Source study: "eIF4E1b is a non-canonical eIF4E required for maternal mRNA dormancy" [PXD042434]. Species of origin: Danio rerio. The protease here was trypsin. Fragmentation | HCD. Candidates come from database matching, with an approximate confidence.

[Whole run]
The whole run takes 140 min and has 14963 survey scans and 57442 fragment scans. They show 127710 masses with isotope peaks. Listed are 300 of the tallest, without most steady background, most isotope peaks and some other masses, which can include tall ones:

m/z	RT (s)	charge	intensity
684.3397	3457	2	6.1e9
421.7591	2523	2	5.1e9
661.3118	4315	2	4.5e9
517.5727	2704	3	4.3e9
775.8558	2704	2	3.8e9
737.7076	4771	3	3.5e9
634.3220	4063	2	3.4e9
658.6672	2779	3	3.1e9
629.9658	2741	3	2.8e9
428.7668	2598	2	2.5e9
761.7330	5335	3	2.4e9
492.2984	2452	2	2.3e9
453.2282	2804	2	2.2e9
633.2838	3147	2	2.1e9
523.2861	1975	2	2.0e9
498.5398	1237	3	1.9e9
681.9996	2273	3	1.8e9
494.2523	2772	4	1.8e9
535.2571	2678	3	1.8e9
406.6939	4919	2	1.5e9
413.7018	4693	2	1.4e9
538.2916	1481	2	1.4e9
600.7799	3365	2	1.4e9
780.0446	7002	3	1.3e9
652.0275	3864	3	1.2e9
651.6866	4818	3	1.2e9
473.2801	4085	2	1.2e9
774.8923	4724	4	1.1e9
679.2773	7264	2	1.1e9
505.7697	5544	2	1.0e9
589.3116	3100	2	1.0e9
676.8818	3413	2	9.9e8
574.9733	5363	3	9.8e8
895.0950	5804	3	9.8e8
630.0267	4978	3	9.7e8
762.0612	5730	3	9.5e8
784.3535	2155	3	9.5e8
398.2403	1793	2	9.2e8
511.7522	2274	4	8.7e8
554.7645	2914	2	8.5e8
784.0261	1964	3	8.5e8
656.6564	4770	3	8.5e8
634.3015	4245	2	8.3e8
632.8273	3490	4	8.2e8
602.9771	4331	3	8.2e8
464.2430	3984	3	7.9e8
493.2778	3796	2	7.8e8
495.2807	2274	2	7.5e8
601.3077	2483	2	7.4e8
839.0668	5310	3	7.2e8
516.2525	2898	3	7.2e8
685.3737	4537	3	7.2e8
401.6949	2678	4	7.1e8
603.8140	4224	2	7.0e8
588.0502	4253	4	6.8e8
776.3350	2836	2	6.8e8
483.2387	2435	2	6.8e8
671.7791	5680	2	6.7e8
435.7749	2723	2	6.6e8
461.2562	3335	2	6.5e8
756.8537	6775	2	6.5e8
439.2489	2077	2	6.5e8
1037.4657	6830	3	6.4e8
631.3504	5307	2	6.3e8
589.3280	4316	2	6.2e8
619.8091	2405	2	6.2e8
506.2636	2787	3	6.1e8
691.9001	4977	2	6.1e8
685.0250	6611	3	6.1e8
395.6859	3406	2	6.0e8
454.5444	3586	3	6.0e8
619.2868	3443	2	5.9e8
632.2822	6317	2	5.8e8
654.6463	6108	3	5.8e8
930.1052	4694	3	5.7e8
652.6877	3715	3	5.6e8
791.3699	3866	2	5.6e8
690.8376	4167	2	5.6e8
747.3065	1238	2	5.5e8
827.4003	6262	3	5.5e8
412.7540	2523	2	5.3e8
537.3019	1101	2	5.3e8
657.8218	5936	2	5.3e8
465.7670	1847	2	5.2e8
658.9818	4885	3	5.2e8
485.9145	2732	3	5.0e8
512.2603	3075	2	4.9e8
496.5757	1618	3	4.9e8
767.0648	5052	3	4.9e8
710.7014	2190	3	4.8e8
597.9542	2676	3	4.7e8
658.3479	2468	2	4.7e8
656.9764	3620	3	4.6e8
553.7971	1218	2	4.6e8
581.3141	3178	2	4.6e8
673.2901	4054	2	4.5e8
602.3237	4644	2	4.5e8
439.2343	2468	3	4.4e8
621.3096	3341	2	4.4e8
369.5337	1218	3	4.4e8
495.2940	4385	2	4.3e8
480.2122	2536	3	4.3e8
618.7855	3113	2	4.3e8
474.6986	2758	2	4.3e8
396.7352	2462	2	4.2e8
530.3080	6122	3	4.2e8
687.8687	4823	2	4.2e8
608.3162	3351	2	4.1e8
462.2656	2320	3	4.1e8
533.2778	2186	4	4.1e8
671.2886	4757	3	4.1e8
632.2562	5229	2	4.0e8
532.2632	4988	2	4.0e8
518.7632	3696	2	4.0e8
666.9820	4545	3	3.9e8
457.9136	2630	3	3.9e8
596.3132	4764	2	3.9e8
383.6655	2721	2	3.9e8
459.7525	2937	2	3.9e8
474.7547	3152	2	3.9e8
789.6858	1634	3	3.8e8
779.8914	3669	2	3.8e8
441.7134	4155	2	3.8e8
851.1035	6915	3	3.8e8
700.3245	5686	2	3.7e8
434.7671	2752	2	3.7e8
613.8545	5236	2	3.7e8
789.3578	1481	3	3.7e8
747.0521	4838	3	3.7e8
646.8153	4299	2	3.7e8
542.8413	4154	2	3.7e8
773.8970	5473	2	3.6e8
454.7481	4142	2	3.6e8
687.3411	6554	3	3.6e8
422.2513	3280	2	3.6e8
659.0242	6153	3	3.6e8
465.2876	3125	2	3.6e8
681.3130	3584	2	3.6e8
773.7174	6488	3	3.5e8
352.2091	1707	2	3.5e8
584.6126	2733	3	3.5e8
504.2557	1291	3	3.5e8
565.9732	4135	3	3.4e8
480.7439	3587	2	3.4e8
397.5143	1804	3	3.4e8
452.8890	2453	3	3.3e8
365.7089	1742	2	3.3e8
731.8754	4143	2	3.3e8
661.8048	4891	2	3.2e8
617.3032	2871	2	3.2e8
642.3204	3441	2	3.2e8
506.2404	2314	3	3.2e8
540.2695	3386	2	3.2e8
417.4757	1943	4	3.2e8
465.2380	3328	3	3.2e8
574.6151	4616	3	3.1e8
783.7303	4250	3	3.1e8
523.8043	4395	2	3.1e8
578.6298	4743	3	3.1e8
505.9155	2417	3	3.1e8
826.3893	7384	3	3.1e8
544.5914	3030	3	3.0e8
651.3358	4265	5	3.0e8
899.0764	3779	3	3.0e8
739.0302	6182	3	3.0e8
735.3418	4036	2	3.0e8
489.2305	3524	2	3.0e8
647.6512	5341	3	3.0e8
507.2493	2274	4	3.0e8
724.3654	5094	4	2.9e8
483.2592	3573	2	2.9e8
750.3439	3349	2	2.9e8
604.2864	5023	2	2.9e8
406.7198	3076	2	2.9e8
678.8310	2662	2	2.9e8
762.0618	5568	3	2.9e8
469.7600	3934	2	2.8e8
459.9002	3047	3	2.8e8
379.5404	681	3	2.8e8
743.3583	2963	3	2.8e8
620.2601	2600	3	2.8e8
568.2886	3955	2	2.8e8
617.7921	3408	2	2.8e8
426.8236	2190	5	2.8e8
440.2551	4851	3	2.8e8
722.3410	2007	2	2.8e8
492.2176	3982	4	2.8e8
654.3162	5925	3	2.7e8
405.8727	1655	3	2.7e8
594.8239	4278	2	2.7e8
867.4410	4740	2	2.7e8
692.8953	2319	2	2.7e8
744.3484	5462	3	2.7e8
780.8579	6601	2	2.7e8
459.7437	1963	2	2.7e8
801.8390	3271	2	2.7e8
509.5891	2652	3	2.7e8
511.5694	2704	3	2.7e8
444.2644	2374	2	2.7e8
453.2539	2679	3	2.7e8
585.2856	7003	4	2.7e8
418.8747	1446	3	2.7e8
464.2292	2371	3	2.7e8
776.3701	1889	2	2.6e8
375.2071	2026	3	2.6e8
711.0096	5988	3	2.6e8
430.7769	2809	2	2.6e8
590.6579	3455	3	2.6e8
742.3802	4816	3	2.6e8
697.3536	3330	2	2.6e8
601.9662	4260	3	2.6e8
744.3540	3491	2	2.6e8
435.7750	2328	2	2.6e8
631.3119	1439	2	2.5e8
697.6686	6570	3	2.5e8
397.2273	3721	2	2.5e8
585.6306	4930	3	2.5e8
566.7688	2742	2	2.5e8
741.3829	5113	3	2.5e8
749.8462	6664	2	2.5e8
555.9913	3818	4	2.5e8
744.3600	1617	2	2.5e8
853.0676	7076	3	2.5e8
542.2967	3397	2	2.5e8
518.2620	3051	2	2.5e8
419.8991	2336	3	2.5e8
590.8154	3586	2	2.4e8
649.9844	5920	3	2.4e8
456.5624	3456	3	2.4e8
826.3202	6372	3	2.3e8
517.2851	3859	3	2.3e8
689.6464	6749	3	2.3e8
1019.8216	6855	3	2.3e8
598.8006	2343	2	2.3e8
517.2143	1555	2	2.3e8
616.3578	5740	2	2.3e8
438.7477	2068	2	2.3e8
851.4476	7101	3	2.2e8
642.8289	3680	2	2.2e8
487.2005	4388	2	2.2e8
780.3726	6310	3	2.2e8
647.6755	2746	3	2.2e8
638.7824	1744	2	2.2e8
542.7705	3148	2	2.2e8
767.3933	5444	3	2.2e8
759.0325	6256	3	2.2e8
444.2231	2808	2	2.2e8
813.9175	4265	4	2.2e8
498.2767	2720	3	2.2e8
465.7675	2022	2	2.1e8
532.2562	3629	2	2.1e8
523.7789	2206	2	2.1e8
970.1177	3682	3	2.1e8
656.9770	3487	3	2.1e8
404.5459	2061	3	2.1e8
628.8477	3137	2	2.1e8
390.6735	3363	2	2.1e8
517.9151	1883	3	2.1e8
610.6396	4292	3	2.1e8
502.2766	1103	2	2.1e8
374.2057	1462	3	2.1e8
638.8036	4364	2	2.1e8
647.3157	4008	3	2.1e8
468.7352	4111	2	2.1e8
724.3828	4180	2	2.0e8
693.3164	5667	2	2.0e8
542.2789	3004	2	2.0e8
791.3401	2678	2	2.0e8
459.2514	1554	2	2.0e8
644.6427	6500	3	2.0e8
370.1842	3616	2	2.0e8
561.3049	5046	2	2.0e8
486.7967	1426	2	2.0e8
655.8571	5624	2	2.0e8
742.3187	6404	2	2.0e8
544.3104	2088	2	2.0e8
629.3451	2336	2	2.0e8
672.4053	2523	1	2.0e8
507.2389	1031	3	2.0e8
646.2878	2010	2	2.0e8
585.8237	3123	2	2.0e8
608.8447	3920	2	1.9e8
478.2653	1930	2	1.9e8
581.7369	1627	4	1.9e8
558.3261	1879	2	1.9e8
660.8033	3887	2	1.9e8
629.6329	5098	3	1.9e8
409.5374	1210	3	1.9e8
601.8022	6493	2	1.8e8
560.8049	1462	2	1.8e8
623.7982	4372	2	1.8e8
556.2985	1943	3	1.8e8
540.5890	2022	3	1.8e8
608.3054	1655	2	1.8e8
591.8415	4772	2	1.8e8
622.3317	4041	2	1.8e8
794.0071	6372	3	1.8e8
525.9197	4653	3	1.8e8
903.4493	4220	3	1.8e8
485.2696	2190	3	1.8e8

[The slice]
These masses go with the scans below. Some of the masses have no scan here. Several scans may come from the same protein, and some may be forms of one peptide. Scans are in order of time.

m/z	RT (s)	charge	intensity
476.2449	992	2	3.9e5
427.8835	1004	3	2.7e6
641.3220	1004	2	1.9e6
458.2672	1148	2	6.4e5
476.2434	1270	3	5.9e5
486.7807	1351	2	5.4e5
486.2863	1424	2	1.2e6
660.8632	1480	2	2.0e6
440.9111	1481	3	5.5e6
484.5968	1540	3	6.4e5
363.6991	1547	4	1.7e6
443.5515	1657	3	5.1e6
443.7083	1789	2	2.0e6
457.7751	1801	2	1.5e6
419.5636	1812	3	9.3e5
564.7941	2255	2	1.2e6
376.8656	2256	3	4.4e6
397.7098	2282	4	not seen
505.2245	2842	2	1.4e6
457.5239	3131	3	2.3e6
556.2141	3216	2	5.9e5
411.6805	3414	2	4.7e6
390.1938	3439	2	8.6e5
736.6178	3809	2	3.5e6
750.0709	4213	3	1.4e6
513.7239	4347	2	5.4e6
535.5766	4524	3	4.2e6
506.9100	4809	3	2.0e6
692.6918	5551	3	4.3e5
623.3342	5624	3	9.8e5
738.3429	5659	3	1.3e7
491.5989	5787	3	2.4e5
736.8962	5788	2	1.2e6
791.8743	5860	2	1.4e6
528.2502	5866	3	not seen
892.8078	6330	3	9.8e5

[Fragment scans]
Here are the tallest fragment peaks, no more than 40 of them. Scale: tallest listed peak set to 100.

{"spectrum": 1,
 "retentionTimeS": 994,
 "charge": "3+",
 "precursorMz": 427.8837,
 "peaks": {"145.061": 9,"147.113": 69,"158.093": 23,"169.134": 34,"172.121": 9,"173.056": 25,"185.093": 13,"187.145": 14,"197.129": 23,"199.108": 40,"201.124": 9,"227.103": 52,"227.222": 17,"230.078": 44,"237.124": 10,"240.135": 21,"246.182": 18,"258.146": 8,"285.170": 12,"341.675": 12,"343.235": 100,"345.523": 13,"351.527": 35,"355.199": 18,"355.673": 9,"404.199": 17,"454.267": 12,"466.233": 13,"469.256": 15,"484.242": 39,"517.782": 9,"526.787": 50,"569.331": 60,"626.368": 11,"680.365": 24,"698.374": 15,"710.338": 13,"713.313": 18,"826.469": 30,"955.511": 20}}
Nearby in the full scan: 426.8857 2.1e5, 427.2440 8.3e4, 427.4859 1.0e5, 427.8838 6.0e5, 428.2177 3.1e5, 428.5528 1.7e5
Peptide call: GGDPEKEPEPVK
Confidence in the match: very strong
Competing matches: none
Interpreted peaks:
y1+	147.11
y2+	246.18
y3+	343.24
y3++	172.12
y5+	569.33
y5++	285.17
y6+	698.37
y7+	826.47
y8+	955.51
y9++	526.79
y9+++	351.53
b3+	230.08
b7+	713.31
y4-H2O+	454.27
y6-H2O+	680.37
y8-H2O++	469.26
y9-H2O++	517.78
internal GD-CO	145.06
internal PV-CO	169.13
internal GD	173.06
internal PV	197.13
internal PE-CO	199.11
internal PE	227.10
internal EK-H2O	240.14
internal EK	258.15
internal PEK	355.20
internal PEKE	484.24
internal PEKEPE	710.34

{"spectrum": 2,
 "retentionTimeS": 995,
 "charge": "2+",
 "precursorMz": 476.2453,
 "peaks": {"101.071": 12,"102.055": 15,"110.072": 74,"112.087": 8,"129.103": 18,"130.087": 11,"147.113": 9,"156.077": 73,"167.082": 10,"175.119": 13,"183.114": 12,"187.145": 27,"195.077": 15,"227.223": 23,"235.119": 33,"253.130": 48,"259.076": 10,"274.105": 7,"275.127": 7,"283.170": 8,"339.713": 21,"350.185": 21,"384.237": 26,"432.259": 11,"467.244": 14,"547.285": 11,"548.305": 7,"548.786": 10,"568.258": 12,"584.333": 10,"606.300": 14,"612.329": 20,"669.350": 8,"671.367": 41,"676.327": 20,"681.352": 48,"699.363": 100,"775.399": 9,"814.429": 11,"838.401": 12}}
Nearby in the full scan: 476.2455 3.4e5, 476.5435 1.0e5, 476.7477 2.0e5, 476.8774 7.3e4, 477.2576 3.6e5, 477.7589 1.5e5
Peptide call: LNRPMSPH
Confidence in the match: very strong
Competing matches: none
Interpreted peaks:
y1+	156.08
y2+	253.13
y5+	568.26
y7+	838.40
b3+	384.24
b5+	612.33
b6+	699.36
b6++	350.19
y2-H2O+	235.12
b6-H2O+	681.35
a5+	584.33
a6+	671.37
precursor-H2O++	467.24
imm. H	110.07
imm. R-NH3	112.09

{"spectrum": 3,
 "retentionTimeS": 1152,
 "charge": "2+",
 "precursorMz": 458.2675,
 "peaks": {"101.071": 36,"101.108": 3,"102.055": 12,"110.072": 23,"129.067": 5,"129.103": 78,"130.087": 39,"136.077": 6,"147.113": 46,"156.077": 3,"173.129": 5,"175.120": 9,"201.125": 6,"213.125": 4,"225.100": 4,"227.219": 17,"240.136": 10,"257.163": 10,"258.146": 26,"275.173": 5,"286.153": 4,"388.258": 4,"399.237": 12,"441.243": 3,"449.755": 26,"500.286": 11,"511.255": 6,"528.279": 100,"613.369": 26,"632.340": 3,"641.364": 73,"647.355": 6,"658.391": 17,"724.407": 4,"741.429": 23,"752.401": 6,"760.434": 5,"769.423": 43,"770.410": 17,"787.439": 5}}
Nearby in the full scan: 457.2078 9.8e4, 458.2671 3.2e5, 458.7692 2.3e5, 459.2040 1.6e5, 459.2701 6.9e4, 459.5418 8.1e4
Peptide call: RELELQK
Confidence in the match: strong
Competing matches: none
Interpreted peaks:
y1+	147.11
y2+	275.17
y3+	388.26
b2+	286.15
b3+	399.24
b4+	528.28
b5+	641.36
b6+	769.42
y1-H2O+	129.10
y1-NH3+	130.09
y2-H2O+	257.16
y2-NH3+	258.15
b4-NH3+	511.26
b6-NH3+	752.40
a4+	500.29
a5+	613.37
a6+	741.43
precursor-NH3++	449.76
imm. Q	101.07
imm. K	101.11
imm. E	102.06

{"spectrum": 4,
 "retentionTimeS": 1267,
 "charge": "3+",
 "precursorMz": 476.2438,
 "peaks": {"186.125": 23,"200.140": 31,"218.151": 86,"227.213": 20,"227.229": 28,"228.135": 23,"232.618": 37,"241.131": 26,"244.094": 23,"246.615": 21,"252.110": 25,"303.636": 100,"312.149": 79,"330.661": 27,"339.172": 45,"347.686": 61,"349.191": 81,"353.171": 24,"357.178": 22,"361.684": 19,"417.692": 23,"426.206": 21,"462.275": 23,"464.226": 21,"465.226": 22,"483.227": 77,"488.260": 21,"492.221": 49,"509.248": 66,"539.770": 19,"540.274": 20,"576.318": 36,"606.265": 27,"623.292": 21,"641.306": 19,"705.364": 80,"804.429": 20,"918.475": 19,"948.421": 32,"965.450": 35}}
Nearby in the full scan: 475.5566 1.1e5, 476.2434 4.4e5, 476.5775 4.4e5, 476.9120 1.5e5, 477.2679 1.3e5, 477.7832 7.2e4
Peptide call: KENHNVENIMAK
Confidence in the match: very strong
Competing matches: none
Interpreted peaks:
y2+	218.15
y3+	349.19
y4+	462.28
y5+	576.32
y6+	705.36
y7+	804.43
y8+	918.48
b4+	509.25
b5+	623.29
b5++	312.15
b6++	361.68
b7++	426.21
b8+	965.45
b8++	483.23
b9++	539.77
y2-H2O+	200.14
y11-NH3++	641.31
b4-NH3+	492.22
b4-NH3++	246.62
b5-NH3+	606.27
b5-NH3++	303.64
b6-NH3++	353.17
b7-NH3++	417.69
b8-NH3+	948.42
internal NI	228.14
internal EN	244.09
internal NH	252.11
internal ENI	357.18
internal NHNV	465.23
b9++ isotope	540.27

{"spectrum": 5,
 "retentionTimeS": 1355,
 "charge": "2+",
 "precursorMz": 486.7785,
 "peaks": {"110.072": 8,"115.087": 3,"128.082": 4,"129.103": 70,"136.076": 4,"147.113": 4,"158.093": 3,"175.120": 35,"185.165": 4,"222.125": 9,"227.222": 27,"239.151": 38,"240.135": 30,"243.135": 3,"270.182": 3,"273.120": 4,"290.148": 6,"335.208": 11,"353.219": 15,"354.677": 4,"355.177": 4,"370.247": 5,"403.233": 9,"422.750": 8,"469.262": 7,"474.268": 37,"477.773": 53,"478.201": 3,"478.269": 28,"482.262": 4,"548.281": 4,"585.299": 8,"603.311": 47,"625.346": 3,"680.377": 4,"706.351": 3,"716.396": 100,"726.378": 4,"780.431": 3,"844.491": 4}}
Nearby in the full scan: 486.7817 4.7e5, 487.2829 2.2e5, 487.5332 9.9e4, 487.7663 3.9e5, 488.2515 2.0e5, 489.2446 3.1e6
Peptide call: QKLEALDR
Confidence in the match: very strong
Competing matches: none
Interpreted peaks:
y1+	175.12
y2+	290.15
y3+	403.23
y4+	474.27
y5+	603.31
y6+	716.40
y7+	844.49
y7++	422.75
b3+	370.25
y1-NH3+	158.09
y2-NH3+	273.12
y5-H2O+	585.30
b2-H2O+	239.15
b2-NH3+	240.14
b3-NH3+	353.22
b4-NH3+	482.26
b7-H2O+	780.43
precursor-H2O++	477.77
precursor-NH3++	478.27
internal LE	243.14

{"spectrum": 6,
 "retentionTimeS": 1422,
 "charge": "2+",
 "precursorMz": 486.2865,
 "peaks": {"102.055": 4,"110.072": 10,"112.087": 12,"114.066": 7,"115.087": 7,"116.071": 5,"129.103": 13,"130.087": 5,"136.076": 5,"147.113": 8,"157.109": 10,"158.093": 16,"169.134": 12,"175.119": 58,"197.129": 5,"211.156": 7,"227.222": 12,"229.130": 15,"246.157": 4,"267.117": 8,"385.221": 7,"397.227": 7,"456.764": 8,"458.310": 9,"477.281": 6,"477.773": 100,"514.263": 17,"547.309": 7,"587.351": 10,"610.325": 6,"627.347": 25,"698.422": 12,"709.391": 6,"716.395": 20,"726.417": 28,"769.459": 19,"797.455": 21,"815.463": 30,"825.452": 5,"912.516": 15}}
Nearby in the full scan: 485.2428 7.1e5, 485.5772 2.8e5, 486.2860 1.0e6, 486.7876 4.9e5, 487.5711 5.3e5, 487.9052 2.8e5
Peptide call: RVEELVAR
Confidence in the match: very strong
Competing matches: none
Interpreted peaks:
y1+	175.12
y2+	246.16
y4+	458.31
y5+	587.35
y6+	716.40
y7+	815.46
b3+	385.22
b4+	514.26
b5+	627.35
b6+	726.42
b7+	797.46
y1-H2O+	157.11
y1-NH3+	158.09
y2-NH3+	229.13
b5-NH3+	610.33
b6-NH3+	709.39
a6+	698.42
a7+	769.46
precursor-H2O++	477.28
precursor-NH3++	477.77
imm. E	102.06
imm. R-NH3	112.09

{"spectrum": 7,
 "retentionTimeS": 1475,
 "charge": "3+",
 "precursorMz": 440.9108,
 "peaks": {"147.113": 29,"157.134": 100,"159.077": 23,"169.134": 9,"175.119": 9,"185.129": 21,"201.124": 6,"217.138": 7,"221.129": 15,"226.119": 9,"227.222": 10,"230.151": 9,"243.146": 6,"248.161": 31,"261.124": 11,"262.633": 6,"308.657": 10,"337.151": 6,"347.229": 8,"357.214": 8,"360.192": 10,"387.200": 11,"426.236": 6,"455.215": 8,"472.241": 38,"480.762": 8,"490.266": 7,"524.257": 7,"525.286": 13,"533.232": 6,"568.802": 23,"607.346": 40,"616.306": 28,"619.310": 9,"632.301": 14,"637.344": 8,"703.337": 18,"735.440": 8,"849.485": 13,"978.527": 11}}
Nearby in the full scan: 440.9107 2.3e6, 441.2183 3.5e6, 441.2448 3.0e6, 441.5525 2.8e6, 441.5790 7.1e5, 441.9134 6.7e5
Peptide call: ALSAENKPYVTK
Confidence in the match: very strong
Competing matches: none
Interpreted peaks:
y1+	147.11
y2+	248.16
y3+	347.23
y5+	607.35
y6+	735.44
y7+	849.49
y8+	978.53
y9++	525.29
y10++	568.80
b2+	185.13
b5+	472.24
y2-H2O+	230.15
y8-H2O++	480.76
a2+	157.13
internal SA	159.08
internal LS	201.12
internal NK	243.15
internal PY	261.12
internal PYV	360.19

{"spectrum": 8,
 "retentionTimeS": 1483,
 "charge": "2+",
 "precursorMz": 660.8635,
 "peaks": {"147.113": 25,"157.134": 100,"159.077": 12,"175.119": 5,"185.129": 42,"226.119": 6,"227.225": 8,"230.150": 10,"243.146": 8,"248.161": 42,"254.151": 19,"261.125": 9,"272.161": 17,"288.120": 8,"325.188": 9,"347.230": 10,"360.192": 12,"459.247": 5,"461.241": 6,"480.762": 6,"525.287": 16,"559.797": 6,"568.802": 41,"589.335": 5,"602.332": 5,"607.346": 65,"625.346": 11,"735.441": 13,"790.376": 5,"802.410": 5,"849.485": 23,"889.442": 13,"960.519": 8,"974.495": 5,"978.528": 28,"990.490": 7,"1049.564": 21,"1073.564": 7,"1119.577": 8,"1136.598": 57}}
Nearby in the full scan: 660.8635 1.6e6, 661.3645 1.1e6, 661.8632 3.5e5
The same neutral mass as scan 7, at another charge and at about the same time. The peaks in common include scan 7's y2+, y3+, y5+, y6+, y7+, y8+, y9++ and y10++.
Peptide call: ALSAENKPYVTK
Confidence in the match: very strong
Competing matches: none
Interpreted peaks:
y1+	147.11
y2+	248.16
y3+	347.23
y5+	607.35
y6+	735.44
y7+	849.49
y8+	978.53
y9+	1049.56
y9++	525.29
y10+	1136.60
y10++	568.80
y11++	625.35
b2+	185.13
b3+	272.16
b9+	974.50
b10+	1073.56
y2-H2O+	230.15
y5-H2O+	589.34
y8-H2O+	960.52
y8-H2O++	480.76
y10-NH3+	1119.58
y10-H2O++	559.80
b3-H2O+	254.15
b4-H2O+	325.19
a2+	157.13
internal SA	159.08
internal NK	243.15
internal PY	261.13
internal SAE	288.12
internal PYV	360.19
internal PYVT	461.24

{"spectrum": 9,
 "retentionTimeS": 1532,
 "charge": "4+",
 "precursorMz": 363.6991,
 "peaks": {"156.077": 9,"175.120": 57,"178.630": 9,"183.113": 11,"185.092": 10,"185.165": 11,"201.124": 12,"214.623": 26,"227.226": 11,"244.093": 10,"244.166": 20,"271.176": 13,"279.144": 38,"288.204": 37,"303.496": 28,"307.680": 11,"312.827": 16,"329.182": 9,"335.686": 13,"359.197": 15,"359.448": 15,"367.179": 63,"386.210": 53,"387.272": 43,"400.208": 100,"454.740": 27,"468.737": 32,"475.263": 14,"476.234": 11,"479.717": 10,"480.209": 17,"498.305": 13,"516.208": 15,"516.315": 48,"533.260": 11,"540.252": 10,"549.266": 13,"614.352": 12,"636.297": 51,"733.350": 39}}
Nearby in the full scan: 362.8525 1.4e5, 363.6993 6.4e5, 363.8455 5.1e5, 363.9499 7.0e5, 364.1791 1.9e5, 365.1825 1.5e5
Peptide call: RRDEIEHEVLR
Confidence in the match: very strong
Competing matches: none
Interpreted peaks:
y1+	175.12
y2+	288.20
y3+	387.27
y4+	516.32
b3++	214.62
b4++	279.14
b5++	335.69
b6++	400.21
b7++	468.74
b7+++	312.83
b8++	533.26
y2-NH3+	271.18
y4-H2O+	498.31
b4-NH3+	540.25
precursor-H2O++++	359.20
precursor-H2O++++ isotope	359.45

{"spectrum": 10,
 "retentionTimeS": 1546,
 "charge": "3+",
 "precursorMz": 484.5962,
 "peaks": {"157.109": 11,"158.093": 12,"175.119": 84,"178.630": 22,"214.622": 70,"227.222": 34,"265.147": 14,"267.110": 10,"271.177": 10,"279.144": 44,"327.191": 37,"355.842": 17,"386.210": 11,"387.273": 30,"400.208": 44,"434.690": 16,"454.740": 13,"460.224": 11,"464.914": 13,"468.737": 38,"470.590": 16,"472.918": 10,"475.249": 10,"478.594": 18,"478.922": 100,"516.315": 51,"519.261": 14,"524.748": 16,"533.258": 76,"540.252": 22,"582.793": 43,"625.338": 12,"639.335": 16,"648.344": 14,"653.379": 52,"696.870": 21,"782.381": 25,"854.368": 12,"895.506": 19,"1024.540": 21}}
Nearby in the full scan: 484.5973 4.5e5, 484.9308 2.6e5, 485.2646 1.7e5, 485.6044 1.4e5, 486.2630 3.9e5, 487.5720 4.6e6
Same neutral mass as scan 9, at another charge and at about the same time. The peaks in common include scan 9's b3++, b4++, b6++, b7++, b8++, y1+, y3+ and y4+.
Peptide call: RRDEIEHEVLR
Confidence in the match: very strong
Competing matches: none
Interpreted peaks:
y1+	175.12
y3+	387.27
y4+	516.32
y5+	653.38
y5++	327.19
y7+	895.51
y8+	1024.54
y10++	648.34
b2++	157.11
b3++	214.62
b4++	279.14
b6++	400.21
b7++	468.74
b8++	533.26
b9++	582.79
b10++	639.34
y1-NH3+	158.09
y2-NH3+	271.18
b4-NH3+	540.25
b6-NH3+	782.38
b7-NH3++	460.22
b8-NH3++	524.75
precursor-H2O+++	478.59
precursor-NH3+++	478.92
internal EH	267.11

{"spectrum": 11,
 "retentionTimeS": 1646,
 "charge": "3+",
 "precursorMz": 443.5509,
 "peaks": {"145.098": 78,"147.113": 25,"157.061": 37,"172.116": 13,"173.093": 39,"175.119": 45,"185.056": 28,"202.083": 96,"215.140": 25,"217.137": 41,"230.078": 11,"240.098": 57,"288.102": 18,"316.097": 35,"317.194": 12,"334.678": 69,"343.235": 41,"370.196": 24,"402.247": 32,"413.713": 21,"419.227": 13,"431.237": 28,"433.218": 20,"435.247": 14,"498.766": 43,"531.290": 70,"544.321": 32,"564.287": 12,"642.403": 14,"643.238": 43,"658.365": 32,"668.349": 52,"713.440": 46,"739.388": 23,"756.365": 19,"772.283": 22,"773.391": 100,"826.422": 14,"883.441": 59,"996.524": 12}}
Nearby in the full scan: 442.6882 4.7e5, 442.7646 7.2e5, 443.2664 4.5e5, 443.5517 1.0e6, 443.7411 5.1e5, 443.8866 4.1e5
Peptide call: SNMLGSAHEVQR
Confidence in the match: very strong
Competing matches: none
Interpreted peaks:
y1+	175.12
y3+	402.25
y4+	531.29
y5+	668.35
y5++	334.68
y6+	739.39
y6++	370.20
y7+	826.42
y7++	413.71
y8+	883.44
y9+	996.52
y9++	498.77
y10++	564.29
b2+	202.08
y8-H2O++	433.22
b2-NH3+	185.06
b3-NH3+	316.10

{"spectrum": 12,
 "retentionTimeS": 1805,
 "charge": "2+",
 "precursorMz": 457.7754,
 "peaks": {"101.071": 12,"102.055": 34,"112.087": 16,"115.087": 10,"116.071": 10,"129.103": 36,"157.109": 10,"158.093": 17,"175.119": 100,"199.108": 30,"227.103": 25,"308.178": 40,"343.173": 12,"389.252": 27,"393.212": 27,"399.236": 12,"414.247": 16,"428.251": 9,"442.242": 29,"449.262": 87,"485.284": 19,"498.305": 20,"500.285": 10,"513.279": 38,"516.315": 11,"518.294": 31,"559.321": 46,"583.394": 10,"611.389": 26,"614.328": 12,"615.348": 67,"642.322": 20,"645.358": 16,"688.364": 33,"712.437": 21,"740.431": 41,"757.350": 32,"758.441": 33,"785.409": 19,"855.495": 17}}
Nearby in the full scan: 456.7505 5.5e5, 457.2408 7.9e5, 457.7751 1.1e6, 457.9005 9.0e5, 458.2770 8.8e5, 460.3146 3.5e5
Peptide call: RLEEVLR
Confidence in the match: very weak
Competing matches: ERLVLER (very weak); RELVLER (very weak)
Interpreted peaks (top candidate):
y1+	175.12
y4+	516.32
y5+	645.36
y6+	758.44
b3+	399.24
b6+	740.43
y1-H2O+	157.11
y1-NH3+	158.09
y4-H2O+	498.31
a6+	712.44
precursor-NH3++	449.26
imm. E	102.06
imm. R-NH3	112.09
Likely interfering peptide: REGVAEDPETIR (3+), giving b3+ 343.17, y3+ 389.25, b4+ 442.24, b5+ 513.28, y4+ 518.29, y5+ 615.35, b6+ 642.32, b7+ 757.35

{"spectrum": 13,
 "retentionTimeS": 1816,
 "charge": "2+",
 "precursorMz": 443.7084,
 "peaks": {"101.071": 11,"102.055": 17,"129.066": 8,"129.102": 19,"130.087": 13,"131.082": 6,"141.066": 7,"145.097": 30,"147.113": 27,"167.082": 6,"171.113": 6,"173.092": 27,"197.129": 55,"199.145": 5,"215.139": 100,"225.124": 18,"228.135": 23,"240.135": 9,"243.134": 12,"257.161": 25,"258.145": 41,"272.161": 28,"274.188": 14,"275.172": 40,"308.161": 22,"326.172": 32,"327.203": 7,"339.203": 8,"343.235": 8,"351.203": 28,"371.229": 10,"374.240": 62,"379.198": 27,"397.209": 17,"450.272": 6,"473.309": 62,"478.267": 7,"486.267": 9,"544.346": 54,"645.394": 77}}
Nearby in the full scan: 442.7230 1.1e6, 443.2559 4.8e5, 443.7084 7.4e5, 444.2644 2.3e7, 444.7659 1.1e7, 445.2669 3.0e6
Peptide call: not identified

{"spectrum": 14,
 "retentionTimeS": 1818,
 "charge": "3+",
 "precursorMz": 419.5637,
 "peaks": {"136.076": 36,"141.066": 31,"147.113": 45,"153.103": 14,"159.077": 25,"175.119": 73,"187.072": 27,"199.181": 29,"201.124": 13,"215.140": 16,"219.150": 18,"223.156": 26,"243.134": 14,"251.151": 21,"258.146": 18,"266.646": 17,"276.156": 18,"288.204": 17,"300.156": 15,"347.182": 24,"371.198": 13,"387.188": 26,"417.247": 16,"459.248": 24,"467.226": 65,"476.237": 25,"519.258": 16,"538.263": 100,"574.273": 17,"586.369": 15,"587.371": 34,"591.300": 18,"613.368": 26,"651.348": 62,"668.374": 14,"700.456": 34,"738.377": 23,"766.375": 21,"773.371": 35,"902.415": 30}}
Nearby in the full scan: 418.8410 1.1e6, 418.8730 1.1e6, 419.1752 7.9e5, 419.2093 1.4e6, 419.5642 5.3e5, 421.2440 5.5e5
Peptide call: KLLEAQDHFR
Confidence in the match: very strong
Competing matches: none
Interpreted peaks:
y1+	175.12
y3+	459.25
y4+	574.27
y6+	773.37
y6++	387.19
y7+	902.42

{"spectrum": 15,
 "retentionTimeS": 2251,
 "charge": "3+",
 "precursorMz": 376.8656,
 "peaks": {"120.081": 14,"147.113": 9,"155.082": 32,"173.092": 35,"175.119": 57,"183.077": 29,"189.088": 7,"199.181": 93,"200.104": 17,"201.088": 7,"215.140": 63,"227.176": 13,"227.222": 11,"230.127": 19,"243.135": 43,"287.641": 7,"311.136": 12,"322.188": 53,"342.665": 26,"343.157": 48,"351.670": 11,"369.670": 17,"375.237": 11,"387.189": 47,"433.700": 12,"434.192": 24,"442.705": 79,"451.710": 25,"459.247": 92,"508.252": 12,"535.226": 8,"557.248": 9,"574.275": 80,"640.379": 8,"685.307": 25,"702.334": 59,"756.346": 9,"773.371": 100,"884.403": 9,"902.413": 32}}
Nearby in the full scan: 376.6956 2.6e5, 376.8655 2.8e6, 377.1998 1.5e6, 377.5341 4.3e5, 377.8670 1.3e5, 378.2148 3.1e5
Relative to scan 14, this peptide measures about 128.09 Da lighter. Shared peaks include that scan's y1+, y3+, y4+, y6+, y6++ and y7+.
Peptide call: LLEAQDHFR
Confidence in the match: very strong
Competing matches: none
Interpreted peaks:
y1+	175.12
y2+	322.19
y3+	459.25
y3++	230.13
y4+	574.28
y4++	287.64
y5+	702.33
y5++	351.67
y6+	773.37
y6++	387.19
y7+	902.41
y7++	451.71
y8++	508.25
b2+	227.18
y4-NH3+	557.25
y5-NH3+	685.31
y5-H2O++	342.67
y5-NH3++	343.16
y6-NH3+	756.35
y7-H2O+	884.40
y7-H2O++	442.71
a2+	199.18
internal EA-CO	173.09
internal EA-H2O	183.08
internal AQ	200.10
internal EA	201.09
internal LE-CO	215.14
internal LE	243.14
imm. F	120.08

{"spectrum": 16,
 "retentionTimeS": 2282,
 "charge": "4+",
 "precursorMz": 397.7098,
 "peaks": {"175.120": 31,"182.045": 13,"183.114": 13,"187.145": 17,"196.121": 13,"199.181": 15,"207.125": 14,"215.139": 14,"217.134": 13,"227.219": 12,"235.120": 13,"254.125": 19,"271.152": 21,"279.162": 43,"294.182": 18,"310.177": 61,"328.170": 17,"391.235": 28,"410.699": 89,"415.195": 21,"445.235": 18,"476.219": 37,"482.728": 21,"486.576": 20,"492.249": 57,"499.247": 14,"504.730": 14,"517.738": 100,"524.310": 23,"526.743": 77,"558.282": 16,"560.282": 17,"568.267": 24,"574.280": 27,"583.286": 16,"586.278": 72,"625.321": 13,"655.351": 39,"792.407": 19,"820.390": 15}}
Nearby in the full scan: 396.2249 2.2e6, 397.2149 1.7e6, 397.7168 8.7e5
Peptide call: LNRPMSPHMTIYK
Confidence in the match: very strong
Competing matches: none
Interpreted peaks:
y2+	310.18
y4+	524.31
y5+	655.35
y6+	792.41
y7++	445.24
y12+++	492.25
b10++	583.29
b10-H2O++	574.28
internal NRPM	499.25

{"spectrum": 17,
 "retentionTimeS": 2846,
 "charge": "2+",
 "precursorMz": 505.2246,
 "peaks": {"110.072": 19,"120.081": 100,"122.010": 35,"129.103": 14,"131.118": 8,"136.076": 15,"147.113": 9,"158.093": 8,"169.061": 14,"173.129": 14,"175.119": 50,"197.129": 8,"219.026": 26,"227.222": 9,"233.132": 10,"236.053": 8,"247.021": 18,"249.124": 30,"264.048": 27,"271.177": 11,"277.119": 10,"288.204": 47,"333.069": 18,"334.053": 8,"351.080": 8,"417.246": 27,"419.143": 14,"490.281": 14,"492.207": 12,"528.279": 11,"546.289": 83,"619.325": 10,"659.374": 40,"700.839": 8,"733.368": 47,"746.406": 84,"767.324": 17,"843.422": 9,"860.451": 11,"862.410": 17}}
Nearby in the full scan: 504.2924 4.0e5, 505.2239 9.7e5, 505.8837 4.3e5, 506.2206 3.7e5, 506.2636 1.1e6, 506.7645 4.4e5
Peptide call: C[+45.9877]NSLEEIR
Confidence in the match: strong
Competing matches: none
Interpreted peaks:
y1+	175.12
y2+	288.20
y3+	417.25
y4+	546.29
y5+	659.37
y6+	746.41
y7+	860.45
b2+	264.05
b3+	351.08
y1-NH3+	158.09
y2-NH3+	271.18
y4-H2O+	528.28
y7-NH3+	843.42
b2-NH3+	247.02
b3-H2O+	333.07
b3-NH3+	334.05
a1+	122.01
a2+	236.05

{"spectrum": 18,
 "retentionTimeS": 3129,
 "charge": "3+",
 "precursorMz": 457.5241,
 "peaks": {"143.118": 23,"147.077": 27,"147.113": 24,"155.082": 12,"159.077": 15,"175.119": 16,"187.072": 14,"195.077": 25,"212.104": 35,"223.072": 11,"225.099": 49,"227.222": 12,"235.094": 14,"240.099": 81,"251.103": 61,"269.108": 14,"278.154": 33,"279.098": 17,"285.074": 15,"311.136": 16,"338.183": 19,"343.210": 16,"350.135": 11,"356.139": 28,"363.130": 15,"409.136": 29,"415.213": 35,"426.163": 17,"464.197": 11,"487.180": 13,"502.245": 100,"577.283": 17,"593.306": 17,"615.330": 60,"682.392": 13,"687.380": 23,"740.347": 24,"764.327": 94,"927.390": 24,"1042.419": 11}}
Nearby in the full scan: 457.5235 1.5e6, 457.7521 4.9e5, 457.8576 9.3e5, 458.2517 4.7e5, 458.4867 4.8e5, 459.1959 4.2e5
Peptide call: EQADYC[+45.9877]ISHMK
Confidence in the match: strong
Competing matches: none
Interpreted peaks:
y1+	147.11
y2+	278.15
y3+	415.21
y4+	502.25
y5+	615.33
y6+	764.33
y7+	927.39
y7++	464.20
y8+	1042.42
b2-H2O+	240.10
b3-H2O+	311.14
b4-H2O+	426.16
internal AD-CO	159.08
internal AD	187.07
internal SH	225.10
internal DY-CO	251.10
internal HM	269.11
internal DY	279.10
internal ISH	338.18
internal ADY	350.14
internal SHM	356.14
internal C[+45.9877]ISH	487.18

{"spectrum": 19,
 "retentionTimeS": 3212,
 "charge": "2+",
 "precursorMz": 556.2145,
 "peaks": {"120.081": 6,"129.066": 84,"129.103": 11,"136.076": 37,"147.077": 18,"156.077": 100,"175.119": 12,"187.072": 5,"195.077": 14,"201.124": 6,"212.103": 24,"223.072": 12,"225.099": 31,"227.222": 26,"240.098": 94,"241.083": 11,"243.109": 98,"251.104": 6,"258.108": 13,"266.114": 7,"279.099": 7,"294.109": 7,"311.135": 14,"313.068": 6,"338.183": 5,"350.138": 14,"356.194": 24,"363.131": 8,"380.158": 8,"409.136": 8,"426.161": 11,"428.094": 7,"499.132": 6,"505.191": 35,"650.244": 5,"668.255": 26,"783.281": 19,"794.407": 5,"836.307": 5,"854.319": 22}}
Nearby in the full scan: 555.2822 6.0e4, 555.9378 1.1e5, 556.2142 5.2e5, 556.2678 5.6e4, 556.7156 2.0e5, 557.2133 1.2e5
Relative to scan 18, the neutral mass is about 259.14 Da lighter. Shifted by that mass: scan 18's y3+ to 156.08 (y1+ here), y4+ to 243.11 (y2+ here), y5+ to 356.19 (y3+ here), y6+ to 505.19 (y4+ here), y7+ to 668.26 (y5+ here).
Peptide call: EQADYC[+45.9877]ISH
Confidence in the match: strong
Competing matches: none
Interpreted peaks:
y1+	156.08
y2+	243.11
y3+	356.19
y4+	505.19
y5+	668.26
y6+	783.28
y7+	854.32
b2+	258.11
y2-H2O+	225.10
y3-H2O+	338.18
y5-H2O+	650.24
y7-H2O+	836.31
b2-H2O+	240.10
b2-NH3+	241.08
b3-H2O+	311.14
b4-H2O+	426.16
internal AD	187.07
internal IS	201.12
internal DY-CO	251.10
internal DY	279.10
internal YC[+45.9877]	313.07
internal ADY	350.14
internal DYC[+45.9877]	428.09
internal ADYC[+45.9877]	499.13
imm. Y	136.08

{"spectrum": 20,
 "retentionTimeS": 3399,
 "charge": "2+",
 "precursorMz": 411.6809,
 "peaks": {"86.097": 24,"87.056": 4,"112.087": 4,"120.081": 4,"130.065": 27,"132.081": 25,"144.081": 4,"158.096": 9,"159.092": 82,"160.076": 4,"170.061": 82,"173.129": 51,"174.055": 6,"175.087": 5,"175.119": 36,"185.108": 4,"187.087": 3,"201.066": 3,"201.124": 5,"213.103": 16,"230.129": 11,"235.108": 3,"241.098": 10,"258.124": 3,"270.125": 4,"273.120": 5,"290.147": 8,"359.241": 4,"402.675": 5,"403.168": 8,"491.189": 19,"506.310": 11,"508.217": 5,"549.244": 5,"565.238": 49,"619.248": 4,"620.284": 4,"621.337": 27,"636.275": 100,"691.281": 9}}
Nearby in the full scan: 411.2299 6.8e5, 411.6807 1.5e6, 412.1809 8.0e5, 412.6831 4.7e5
Peptide call: no reliable match

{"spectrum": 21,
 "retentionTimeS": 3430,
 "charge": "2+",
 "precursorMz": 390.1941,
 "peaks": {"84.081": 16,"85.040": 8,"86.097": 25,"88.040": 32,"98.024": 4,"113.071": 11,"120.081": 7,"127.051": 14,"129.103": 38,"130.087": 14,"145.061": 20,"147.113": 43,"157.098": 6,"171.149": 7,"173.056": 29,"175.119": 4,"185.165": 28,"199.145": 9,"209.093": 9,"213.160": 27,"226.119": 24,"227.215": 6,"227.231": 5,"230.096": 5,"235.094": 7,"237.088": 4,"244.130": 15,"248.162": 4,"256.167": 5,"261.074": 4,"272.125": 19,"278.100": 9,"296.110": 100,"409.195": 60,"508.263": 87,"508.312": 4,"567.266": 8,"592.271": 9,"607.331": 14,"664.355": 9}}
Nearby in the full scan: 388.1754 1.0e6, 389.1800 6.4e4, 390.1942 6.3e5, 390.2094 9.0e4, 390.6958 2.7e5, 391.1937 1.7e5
Peptide call: DGVVLC[+45.9877]K
Confidence in the match: strong
Competing matches: none
Interpreted peaks:
y1+	147.11
y2+	296.11
y3+	409.20
y4+	508.26
y5+	607.33
y6+	664.36
b2+	173.06
b3+	272.13
y1-H2O+	129.10
y1-NH3+	130.09
y2-H2O+	278.10
a1+	88.04
a2+	145.06
a3+	244.13
internal GV	157.10
internal VV-CO	171.15
internal VL-CO	185.17
internal VV	199.15
internal VL	213.16
internal GVV	256.17
imm. K-NH3	84.08
imm. L/I	86.10

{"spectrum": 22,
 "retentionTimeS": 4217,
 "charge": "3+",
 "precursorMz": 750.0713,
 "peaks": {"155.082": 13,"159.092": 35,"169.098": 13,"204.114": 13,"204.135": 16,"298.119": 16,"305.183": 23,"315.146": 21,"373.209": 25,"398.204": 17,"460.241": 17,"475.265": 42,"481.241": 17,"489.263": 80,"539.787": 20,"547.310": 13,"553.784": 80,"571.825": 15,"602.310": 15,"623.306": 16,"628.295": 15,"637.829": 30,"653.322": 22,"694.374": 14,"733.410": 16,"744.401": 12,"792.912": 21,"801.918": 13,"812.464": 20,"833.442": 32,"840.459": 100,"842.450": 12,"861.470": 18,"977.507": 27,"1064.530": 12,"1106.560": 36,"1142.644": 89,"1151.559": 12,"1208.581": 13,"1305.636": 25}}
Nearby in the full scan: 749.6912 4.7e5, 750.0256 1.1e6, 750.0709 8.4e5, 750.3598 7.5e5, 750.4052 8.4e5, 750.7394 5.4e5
Peptide call: RLEAELGAHEPAIQSVLETGK
Confidence in the match: very strong
Competing matches: none
Interpreted peaks:
y2+	204.14
y3+	305.18
y5+	547.31
y7+	733.41
y8+	861.47
y11+	1142.64
y11++	571.83
b8+	840.46
b9++	489.26
b10+	1106.56
b10++	553.78
b11++	602.31
b12++	637.83
b13++	694.37
b15++	801.92
b15-H2O++	792.91
b16-H2O++	842.45
a8+	812.46
precursor-NH3+++	744.40
internal PA	169.10

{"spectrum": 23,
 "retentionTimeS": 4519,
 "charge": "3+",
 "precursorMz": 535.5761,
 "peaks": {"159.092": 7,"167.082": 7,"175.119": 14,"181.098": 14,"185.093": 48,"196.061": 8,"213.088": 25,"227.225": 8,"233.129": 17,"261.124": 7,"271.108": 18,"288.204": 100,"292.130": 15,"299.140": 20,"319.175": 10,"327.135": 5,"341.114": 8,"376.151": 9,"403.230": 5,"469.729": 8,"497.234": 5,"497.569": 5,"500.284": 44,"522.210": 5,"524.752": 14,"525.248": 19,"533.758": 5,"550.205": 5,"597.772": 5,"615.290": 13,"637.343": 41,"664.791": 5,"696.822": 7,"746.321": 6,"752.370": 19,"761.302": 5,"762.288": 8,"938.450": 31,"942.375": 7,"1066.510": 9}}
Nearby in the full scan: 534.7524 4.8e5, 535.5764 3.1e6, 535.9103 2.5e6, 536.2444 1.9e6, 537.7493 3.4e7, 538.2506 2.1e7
Peptide call: DPYYQWDHPDLR
Confidence in the match: very strong
Competing matches: none
Interpreted peaks:
y1+	175.12
y2+	288.20
y3+	403.23
y4+	500.28
y5+	637.34
y5++	319.18
y6+	752.37
y7+	938.45
y7++	469.73
y8+	1066.51
y8++	533.76
y9++	615.29
y10++	696.82
y11+++	497.23
b2+	213.09
b3+	376.15
y8-H2O++	524.75
y8-NH3++	525.25
a2+	185.09
internal PY-CO	233.13
internal PY	261.12
internal YQ	292.13
internal YY-CO	299.14
internal YY	327.14
imm. W	159.09
y11+++ isotope	497.57

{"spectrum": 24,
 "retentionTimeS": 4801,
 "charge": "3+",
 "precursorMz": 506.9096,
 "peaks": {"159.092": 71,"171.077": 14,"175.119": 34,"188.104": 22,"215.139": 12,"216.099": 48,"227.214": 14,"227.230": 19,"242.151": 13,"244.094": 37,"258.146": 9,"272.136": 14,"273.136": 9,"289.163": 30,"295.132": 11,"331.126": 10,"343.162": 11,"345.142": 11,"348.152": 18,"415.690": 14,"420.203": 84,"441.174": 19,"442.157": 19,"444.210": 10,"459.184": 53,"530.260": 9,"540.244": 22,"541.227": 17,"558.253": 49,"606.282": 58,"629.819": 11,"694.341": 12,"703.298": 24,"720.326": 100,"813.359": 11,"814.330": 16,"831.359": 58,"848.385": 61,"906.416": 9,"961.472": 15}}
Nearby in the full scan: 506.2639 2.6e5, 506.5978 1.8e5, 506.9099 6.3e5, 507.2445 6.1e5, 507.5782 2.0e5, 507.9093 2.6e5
Peptide call: NTDQVIQNWMNR
Confidence in the match: very strong
Competing matches: none
Interpreted peaks:
y1+	175.12
y2+	289.16
y3+	420.20
y4+	606.28
y5+	720.33
y6+	848.39
y7+	961.47
b2+	216.10
b3+	331.13
b4+	459.18
b5+	558.25
y2-NH3+	272.14
y4-NH3++	295.13
y5-NH3+	703.30
y6-NH3+	831.36
b4-H2O+	441.17
b4-NH3+	442.16
b5-H2O+	540.24
b5-NH3+	541.23
a2+	188.10
a5+	530.26
internal IQ	242.15
internal DQ	244.09
internal DQV	343.16
internal TDQ	345.14
internal TDQV	444.21
imm. W	159.09

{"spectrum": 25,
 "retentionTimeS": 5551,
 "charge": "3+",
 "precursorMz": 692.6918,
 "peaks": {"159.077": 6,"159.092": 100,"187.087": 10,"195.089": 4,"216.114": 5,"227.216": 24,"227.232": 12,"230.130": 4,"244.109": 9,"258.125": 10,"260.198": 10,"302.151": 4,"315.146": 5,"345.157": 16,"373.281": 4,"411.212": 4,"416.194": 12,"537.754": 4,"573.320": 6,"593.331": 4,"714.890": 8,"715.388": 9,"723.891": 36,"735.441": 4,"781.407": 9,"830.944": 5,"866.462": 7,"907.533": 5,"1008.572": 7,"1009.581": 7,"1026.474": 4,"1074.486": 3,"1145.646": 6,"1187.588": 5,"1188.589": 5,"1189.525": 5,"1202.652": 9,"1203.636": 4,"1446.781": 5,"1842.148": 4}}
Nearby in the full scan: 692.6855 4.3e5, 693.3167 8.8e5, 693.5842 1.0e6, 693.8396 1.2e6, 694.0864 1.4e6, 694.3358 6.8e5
Peptide call: TGWAVDPFGHTATQAYLLK
Confidence in the match: very strong
Competing matches: none
Interpreted peaks:
y2+	260.20
y3+	373.28
y6+	735.44
y8+	907.53
y9+	1008.57
y10+	1145.65
y10++	573.32
y11+	1202.65
y13+	1446.78
y13++	723.89
y14++	781.41
y15++	830.94
y16++	866.46
b2+	159.08
b3+	345.16
b4+	416.19
y13-H2O++	714.89
y13-NH3++	715.39
internal GH	195.09
internal GW-CO	216.11
internal WA-CO	230.13
internal GW	244.11
internal WA	258.13
internal PFG	302.15
internal GWA	315.15
imm. W	159.09
y9+ isotope	1009.58

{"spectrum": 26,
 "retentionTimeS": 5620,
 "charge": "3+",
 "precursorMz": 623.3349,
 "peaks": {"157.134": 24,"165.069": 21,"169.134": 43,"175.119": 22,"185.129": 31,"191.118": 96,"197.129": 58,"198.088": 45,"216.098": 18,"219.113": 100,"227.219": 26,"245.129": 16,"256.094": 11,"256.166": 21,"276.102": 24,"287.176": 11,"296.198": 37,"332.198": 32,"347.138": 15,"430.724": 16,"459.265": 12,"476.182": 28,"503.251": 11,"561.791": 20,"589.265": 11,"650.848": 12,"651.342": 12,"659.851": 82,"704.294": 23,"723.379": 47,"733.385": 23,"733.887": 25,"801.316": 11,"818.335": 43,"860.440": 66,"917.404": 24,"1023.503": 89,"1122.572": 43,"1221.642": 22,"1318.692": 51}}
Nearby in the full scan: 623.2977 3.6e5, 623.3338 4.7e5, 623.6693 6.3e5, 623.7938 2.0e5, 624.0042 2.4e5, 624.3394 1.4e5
Peptide call: FALAFPVVYHTYNGIR
Confidence in the match: very strong
Competing matches: none
Interpreted peaks:
y1+	175.12
y4+	459.27
y6+	723.38
y7+	860.44
y7++	430.72
y8+	1023.50
y9+	1122.57
y9++	561.79
y10+	1221.64
y11+	1318.69
y11++	659.85
y12++	733.39
b2+	219.11
b3+	332.20
y8-H2O++	503.25
y11-H2O++	650.85
y11-NH3++	651.34
a2+	191.12
internal AL-CO	157.13
internal PV-CO	169.13
internal AL	185.13
internal PV	197.13
internal FP	245.13
internal ALA	256.17
internal PVV	296.20
y12++ isotope	733.89

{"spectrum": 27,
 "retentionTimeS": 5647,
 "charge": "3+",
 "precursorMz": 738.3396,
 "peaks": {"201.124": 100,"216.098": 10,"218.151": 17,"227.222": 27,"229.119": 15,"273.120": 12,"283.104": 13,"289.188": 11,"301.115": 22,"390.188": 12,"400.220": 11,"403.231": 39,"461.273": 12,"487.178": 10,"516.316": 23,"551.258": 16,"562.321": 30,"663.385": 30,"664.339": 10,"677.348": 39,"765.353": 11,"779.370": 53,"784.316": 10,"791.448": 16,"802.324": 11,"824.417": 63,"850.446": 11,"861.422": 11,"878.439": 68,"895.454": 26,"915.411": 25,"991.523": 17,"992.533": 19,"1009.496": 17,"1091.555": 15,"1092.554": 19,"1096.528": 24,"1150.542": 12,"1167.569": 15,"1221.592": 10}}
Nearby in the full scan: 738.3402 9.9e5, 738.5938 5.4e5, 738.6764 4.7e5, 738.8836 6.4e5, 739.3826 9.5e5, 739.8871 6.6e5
Peptide call: DLN(+0.98)GQADSLMASNAFDTSQVK
Confidence in the match: strong
Competing matches: DLNGQ(+0.98)ADSLMASNAFDTSQVK (very weak)
Interpreted peaks (top candidate):
y4+	461.27
y5+	562.32
y6+	677.35
y7+	824.42
y8+	895.45
y9+	1009.50
y10+	1096.53
y11+	1167.57
b2+	229.12
b8+	802.32
b9+	915.41
y11-NH3+	1150.54
b8-H2O+	784.32
a2+	201.12
internal SQ	216.10
internal ASN	273.12
internal N(+0.98)GQ	301.12

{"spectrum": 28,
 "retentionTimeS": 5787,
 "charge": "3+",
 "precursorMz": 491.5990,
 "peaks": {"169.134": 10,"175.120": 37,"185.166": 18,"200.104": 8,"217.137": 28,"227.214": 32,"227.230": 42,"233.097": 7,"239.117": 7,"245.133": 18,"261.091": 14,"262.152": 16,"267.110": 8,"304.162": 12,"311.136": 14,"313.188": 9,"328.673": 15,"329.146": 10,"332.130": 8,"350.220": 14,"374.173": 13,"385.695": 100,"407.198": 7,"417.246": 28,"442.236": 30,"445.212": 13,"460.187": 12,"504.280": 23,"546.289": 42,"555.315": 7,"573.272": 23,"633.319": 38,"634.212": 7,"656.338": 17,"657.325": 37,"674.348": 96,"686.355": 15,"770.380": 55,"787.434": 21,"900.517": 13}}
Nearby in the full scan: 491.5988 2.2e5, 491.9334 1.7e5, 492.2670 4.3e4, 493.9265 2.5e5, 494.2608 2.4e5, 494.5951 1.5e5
Peptide call: IMEAQLLQELER
Confidence in the match: very strong
Competing matches: none
Interpreted peaks:
y1+	175.12
y2+	304.16
y3+	417.25
y4+	546.29
y5+	674.35
y6+	787.43
y7+	900.52
b2+	245.13
b3+	374.17
b4+	445.21
b5+	573.27
b6+	686.36
y5-H2O+	656.34
y5-NH3+	657.33
y5-H2O++	328.67
a2+	217.14
internal AQ	200.10
internal ME-CO	233.10
internal ME	261.09
internal EAQ-H2O	311.14
internal AQL	313.19
internal EAQ	329.15
internal MEA	332.13
internal MEAQ	460.19

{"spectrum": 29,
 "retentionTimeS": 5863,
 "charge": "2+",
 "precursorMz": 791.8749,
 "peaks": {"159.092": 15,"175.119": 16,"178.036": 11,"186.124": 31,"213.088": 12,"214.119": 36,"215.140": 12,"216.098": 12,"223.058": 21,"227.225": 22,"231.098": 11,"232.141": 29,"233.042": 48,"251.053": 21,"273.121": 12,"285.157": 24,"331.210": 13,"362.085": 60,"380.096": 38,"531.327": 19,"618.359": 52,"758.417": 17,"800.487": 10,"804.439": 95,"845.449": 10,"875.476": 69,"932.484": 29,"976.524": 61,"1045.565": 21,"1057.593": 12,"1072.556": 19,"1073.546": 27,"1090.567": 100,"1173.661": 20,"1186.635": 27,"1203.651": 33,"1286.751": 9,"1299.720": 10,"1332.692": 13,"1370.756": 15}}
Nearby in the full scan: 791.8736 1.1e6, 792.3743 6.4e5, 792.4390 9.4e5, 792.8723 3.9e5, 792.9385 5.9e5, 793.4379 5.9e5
Peptide call: C[+45.9877]TELNTAWSSLVGR
Confidence in the match: strong
Competing matches: none
Interpreted peaks:
y1+	175.12
y2+	232.14
y3+	331.21
y5+	531.33
y6+	618.36
y7+	804.44
y8+	875.48
y9+	976.52
y10+	1090.57
y11+	1203.65
y12+	1332.69
b2+	251.05
b3+	380.10
y10-H2O+	1072.56
y10-NH3+	1073.55
y11-NH3+	1186.64
b2-H2O+	233.04
b3-H2O+	362.09
a2+	223.06
internal TE-H2O	213.09
internal NT	216.10
internal TE	231.10
imm. W	159.09

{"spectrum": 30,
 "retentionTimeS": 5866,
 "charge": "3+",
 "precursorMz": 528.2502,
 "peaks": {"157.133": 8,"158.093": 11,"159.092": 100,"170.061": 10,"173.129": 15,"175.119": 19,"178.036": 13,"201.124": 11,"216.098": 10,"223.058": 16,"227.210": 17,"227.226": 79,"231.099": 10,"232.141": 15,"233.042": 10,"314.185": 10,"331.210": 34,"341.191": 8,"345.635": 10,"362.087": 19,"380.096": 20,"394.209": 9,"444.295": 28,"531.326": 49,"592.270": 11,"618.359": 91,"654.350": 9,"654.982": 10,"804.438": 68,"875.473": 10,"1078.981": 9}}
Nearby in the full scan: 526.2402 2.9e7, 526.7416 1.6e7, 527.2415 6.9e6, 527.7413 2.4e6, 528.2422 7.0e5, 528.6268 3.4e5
Same neutral mass as scan 29, in a different charge state and at about the same time. Recurring here: scan 29's b3+, y1+, y2+, y3+, y5+, y6+, y7+ and y8+.
Peptide call: C[+45.9877]TELNTAWSSLVGR
Confidence in the match: strong
Competing matches: none
Interpreted peaks:
y1+	175.12
y2+	232.14
y3+	331.21
y4+	444.30
y5+	531.33
y6+	618.36
y7+	804.44
y8+	875.47
b3+	380.10
y1-NH3+	158.09
y3-NH3+	314.19
y7-NH3++	394.21
b2-H2O+	233.04
b3-H2O+	362.09
a2+	223.06
internal SL-CO	173.13
internal SL	201.12
internal NT	216.10
internal TE	231.10
imm. W	159.09

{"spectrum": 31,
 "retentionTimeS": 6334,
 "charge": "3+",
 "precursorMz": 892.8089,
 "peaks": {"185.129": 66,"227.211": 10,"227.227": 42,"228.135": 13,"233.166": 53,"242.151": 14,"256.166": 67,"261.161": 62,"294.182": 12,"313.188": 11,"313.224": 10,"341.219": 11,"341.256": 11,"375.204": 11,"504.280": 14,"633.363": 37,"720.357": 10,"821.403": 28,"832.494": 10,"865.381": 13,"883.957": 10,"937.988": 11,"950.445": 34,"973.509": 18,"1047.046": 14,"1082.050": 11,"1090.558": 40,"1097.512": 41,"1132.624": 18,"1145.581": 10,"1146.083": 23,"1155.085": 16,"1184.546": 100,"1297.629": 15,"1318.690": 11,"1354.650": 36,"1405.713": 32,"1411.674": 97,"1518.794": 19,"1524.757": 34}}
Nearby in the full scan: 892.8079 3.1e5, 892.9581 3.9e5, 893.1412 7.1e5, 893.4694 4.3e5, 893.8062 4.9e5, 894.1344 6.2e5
Peptide call: IAALQSFADQLISADHYAKPEIFK
Confidence in the match: very strong
Competing matches: none
Interpreted peaks:
y2+	294.18
y5+	633.36
y7+	832.49
y9+	1132.62
y11+	1318.69
y12+	1405.71
y13+	1518.79
y16++	937.99
y17++	973.51
y18++	1047.05
y19++	1090.56
b2+	185.13
b3+	256.17
y19-NH3++	1082.05
y20-H2O++	1145.58
y20-NH3++	1146.08
internal ALQ	313.19

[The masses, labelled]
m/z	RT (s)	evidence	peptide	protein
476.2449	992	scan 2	LNRPMSPH	sdhc
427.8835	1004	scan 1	GGDPEKEPEPVK	ndufb8
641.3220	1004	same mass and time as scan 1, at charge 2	GGDPEKEPEPVK	ndufb8
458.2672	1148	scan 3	RELELQK	sptan1
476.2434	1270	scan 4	KENHNVENIMAK	sptan1
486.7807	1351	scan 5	QKLEALDR	sptan1
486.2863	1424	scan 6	RVEELVAR	arglu1a
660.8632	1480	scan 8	ALSAENKPYVTK	sptan1
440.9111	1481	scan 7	ALSAENKPYVTK	sptan1
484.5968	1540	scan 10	RRDEIEHEVLR	arglu1a
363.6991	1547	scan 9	RRDEIEHEVLR	arglu1a
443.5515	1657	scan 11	SNMLGSAHEVQR	sptan1
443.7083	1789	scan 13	no label	-
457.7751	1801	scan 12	RLEEVLR (only a guess)	-
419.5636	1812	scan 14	KLLEAQDHFR	sptan1
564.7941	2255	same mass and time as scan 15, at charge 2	LLEAQDHFR	sptan1
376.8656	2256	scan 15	LLEAQDHFR	sptan1
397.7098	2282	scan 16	LNRPMSPHMTIYK	sdhc
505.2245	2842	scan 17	C[+45.9877]NSLEEIR	sptan1
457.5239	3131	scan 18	EQADYC[+45.9877]ISHMK	sptan1
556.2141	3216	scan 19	EQADYC[+45.9877]ISH	sptan1
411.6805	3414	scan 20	no label	-
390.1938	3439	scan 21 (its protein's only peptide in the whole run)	DGVVLC[+45.9877]K	arhgef7b (rests on one peptide)
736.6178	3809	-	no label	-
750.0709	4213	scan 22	RLEAELGAHEPAIQSVLETGK	sptan1
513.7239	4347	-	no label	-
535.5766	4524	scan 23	DPYYQWDHPDLR	ndufb8
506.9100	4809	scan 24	NTDQVIQNWMNR	gja11
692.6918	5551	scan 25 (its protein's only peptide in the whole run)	TGWAVDPFGHTATQAYLLK	man2a1 (rests on one peptide)
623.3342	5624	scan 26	FALAFPVVYHTYNGIR	sdhc
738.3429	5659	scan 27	DLN(+0.98)GQADSLMASNAFDTSQVK (site uncertain)	sptan1
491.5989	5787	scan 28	IMEAQLLQELER	arglu1a
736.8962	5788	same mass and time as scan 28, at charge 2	IMEAQLLQELER	arglu1a
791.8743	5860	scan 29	C[+45.9877]TELNTAWSSLVGR	sptan1
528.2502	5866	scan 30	C[+45.9877]TELNTAWSSLVGR	sptan1
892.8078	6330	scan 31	IAALQSFADQLISADHYAKPEIFK	sptan1

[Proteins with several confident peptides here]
- Scans 1 and 23: 2 peptides of NADH dehydrogenase [ubiquinone] 1 beta subcomplex subunit 8, mitochondrial (ndufb8, Q6P5L5). These scans cover residues 89-100 and 173-184 of its 188 residues.
- Scans 2, 16 and 26: 3 peptides of Succinate dehydrogenase cytochrome b560 subunit, mitochondrial (sdhc, B0S5Q2). These scans cover residues 48-60 and 118-133 of its 169 residues.
- Scans 3, 4, 5, 7, 8, 11, 14, 15, 17, 18, 19, 22, 27, 29, 30 and 31: 14 peptides of Spectrin alpha chain, non-erythrocytic 1 isoform X3 (sptan1, A0AC58I8T5). These scans cover residues 1209-1220, 1297-1310, 1401-1408, 1484-1507, 1704-1724, 1796-1816, 1927-1938, 2066-2075, 2108-2115, 2177-2183, 2424-2435 and 2445-2455 of its 2481 residues.
- Scans 6, 9, 10 and 28: 3 peptides of Arginine and glutamate-rich protein 1-A (arglu1a, Q6P5L7). These scans cover residues 111-118, 127-137 and 145-156 of its 251 residues.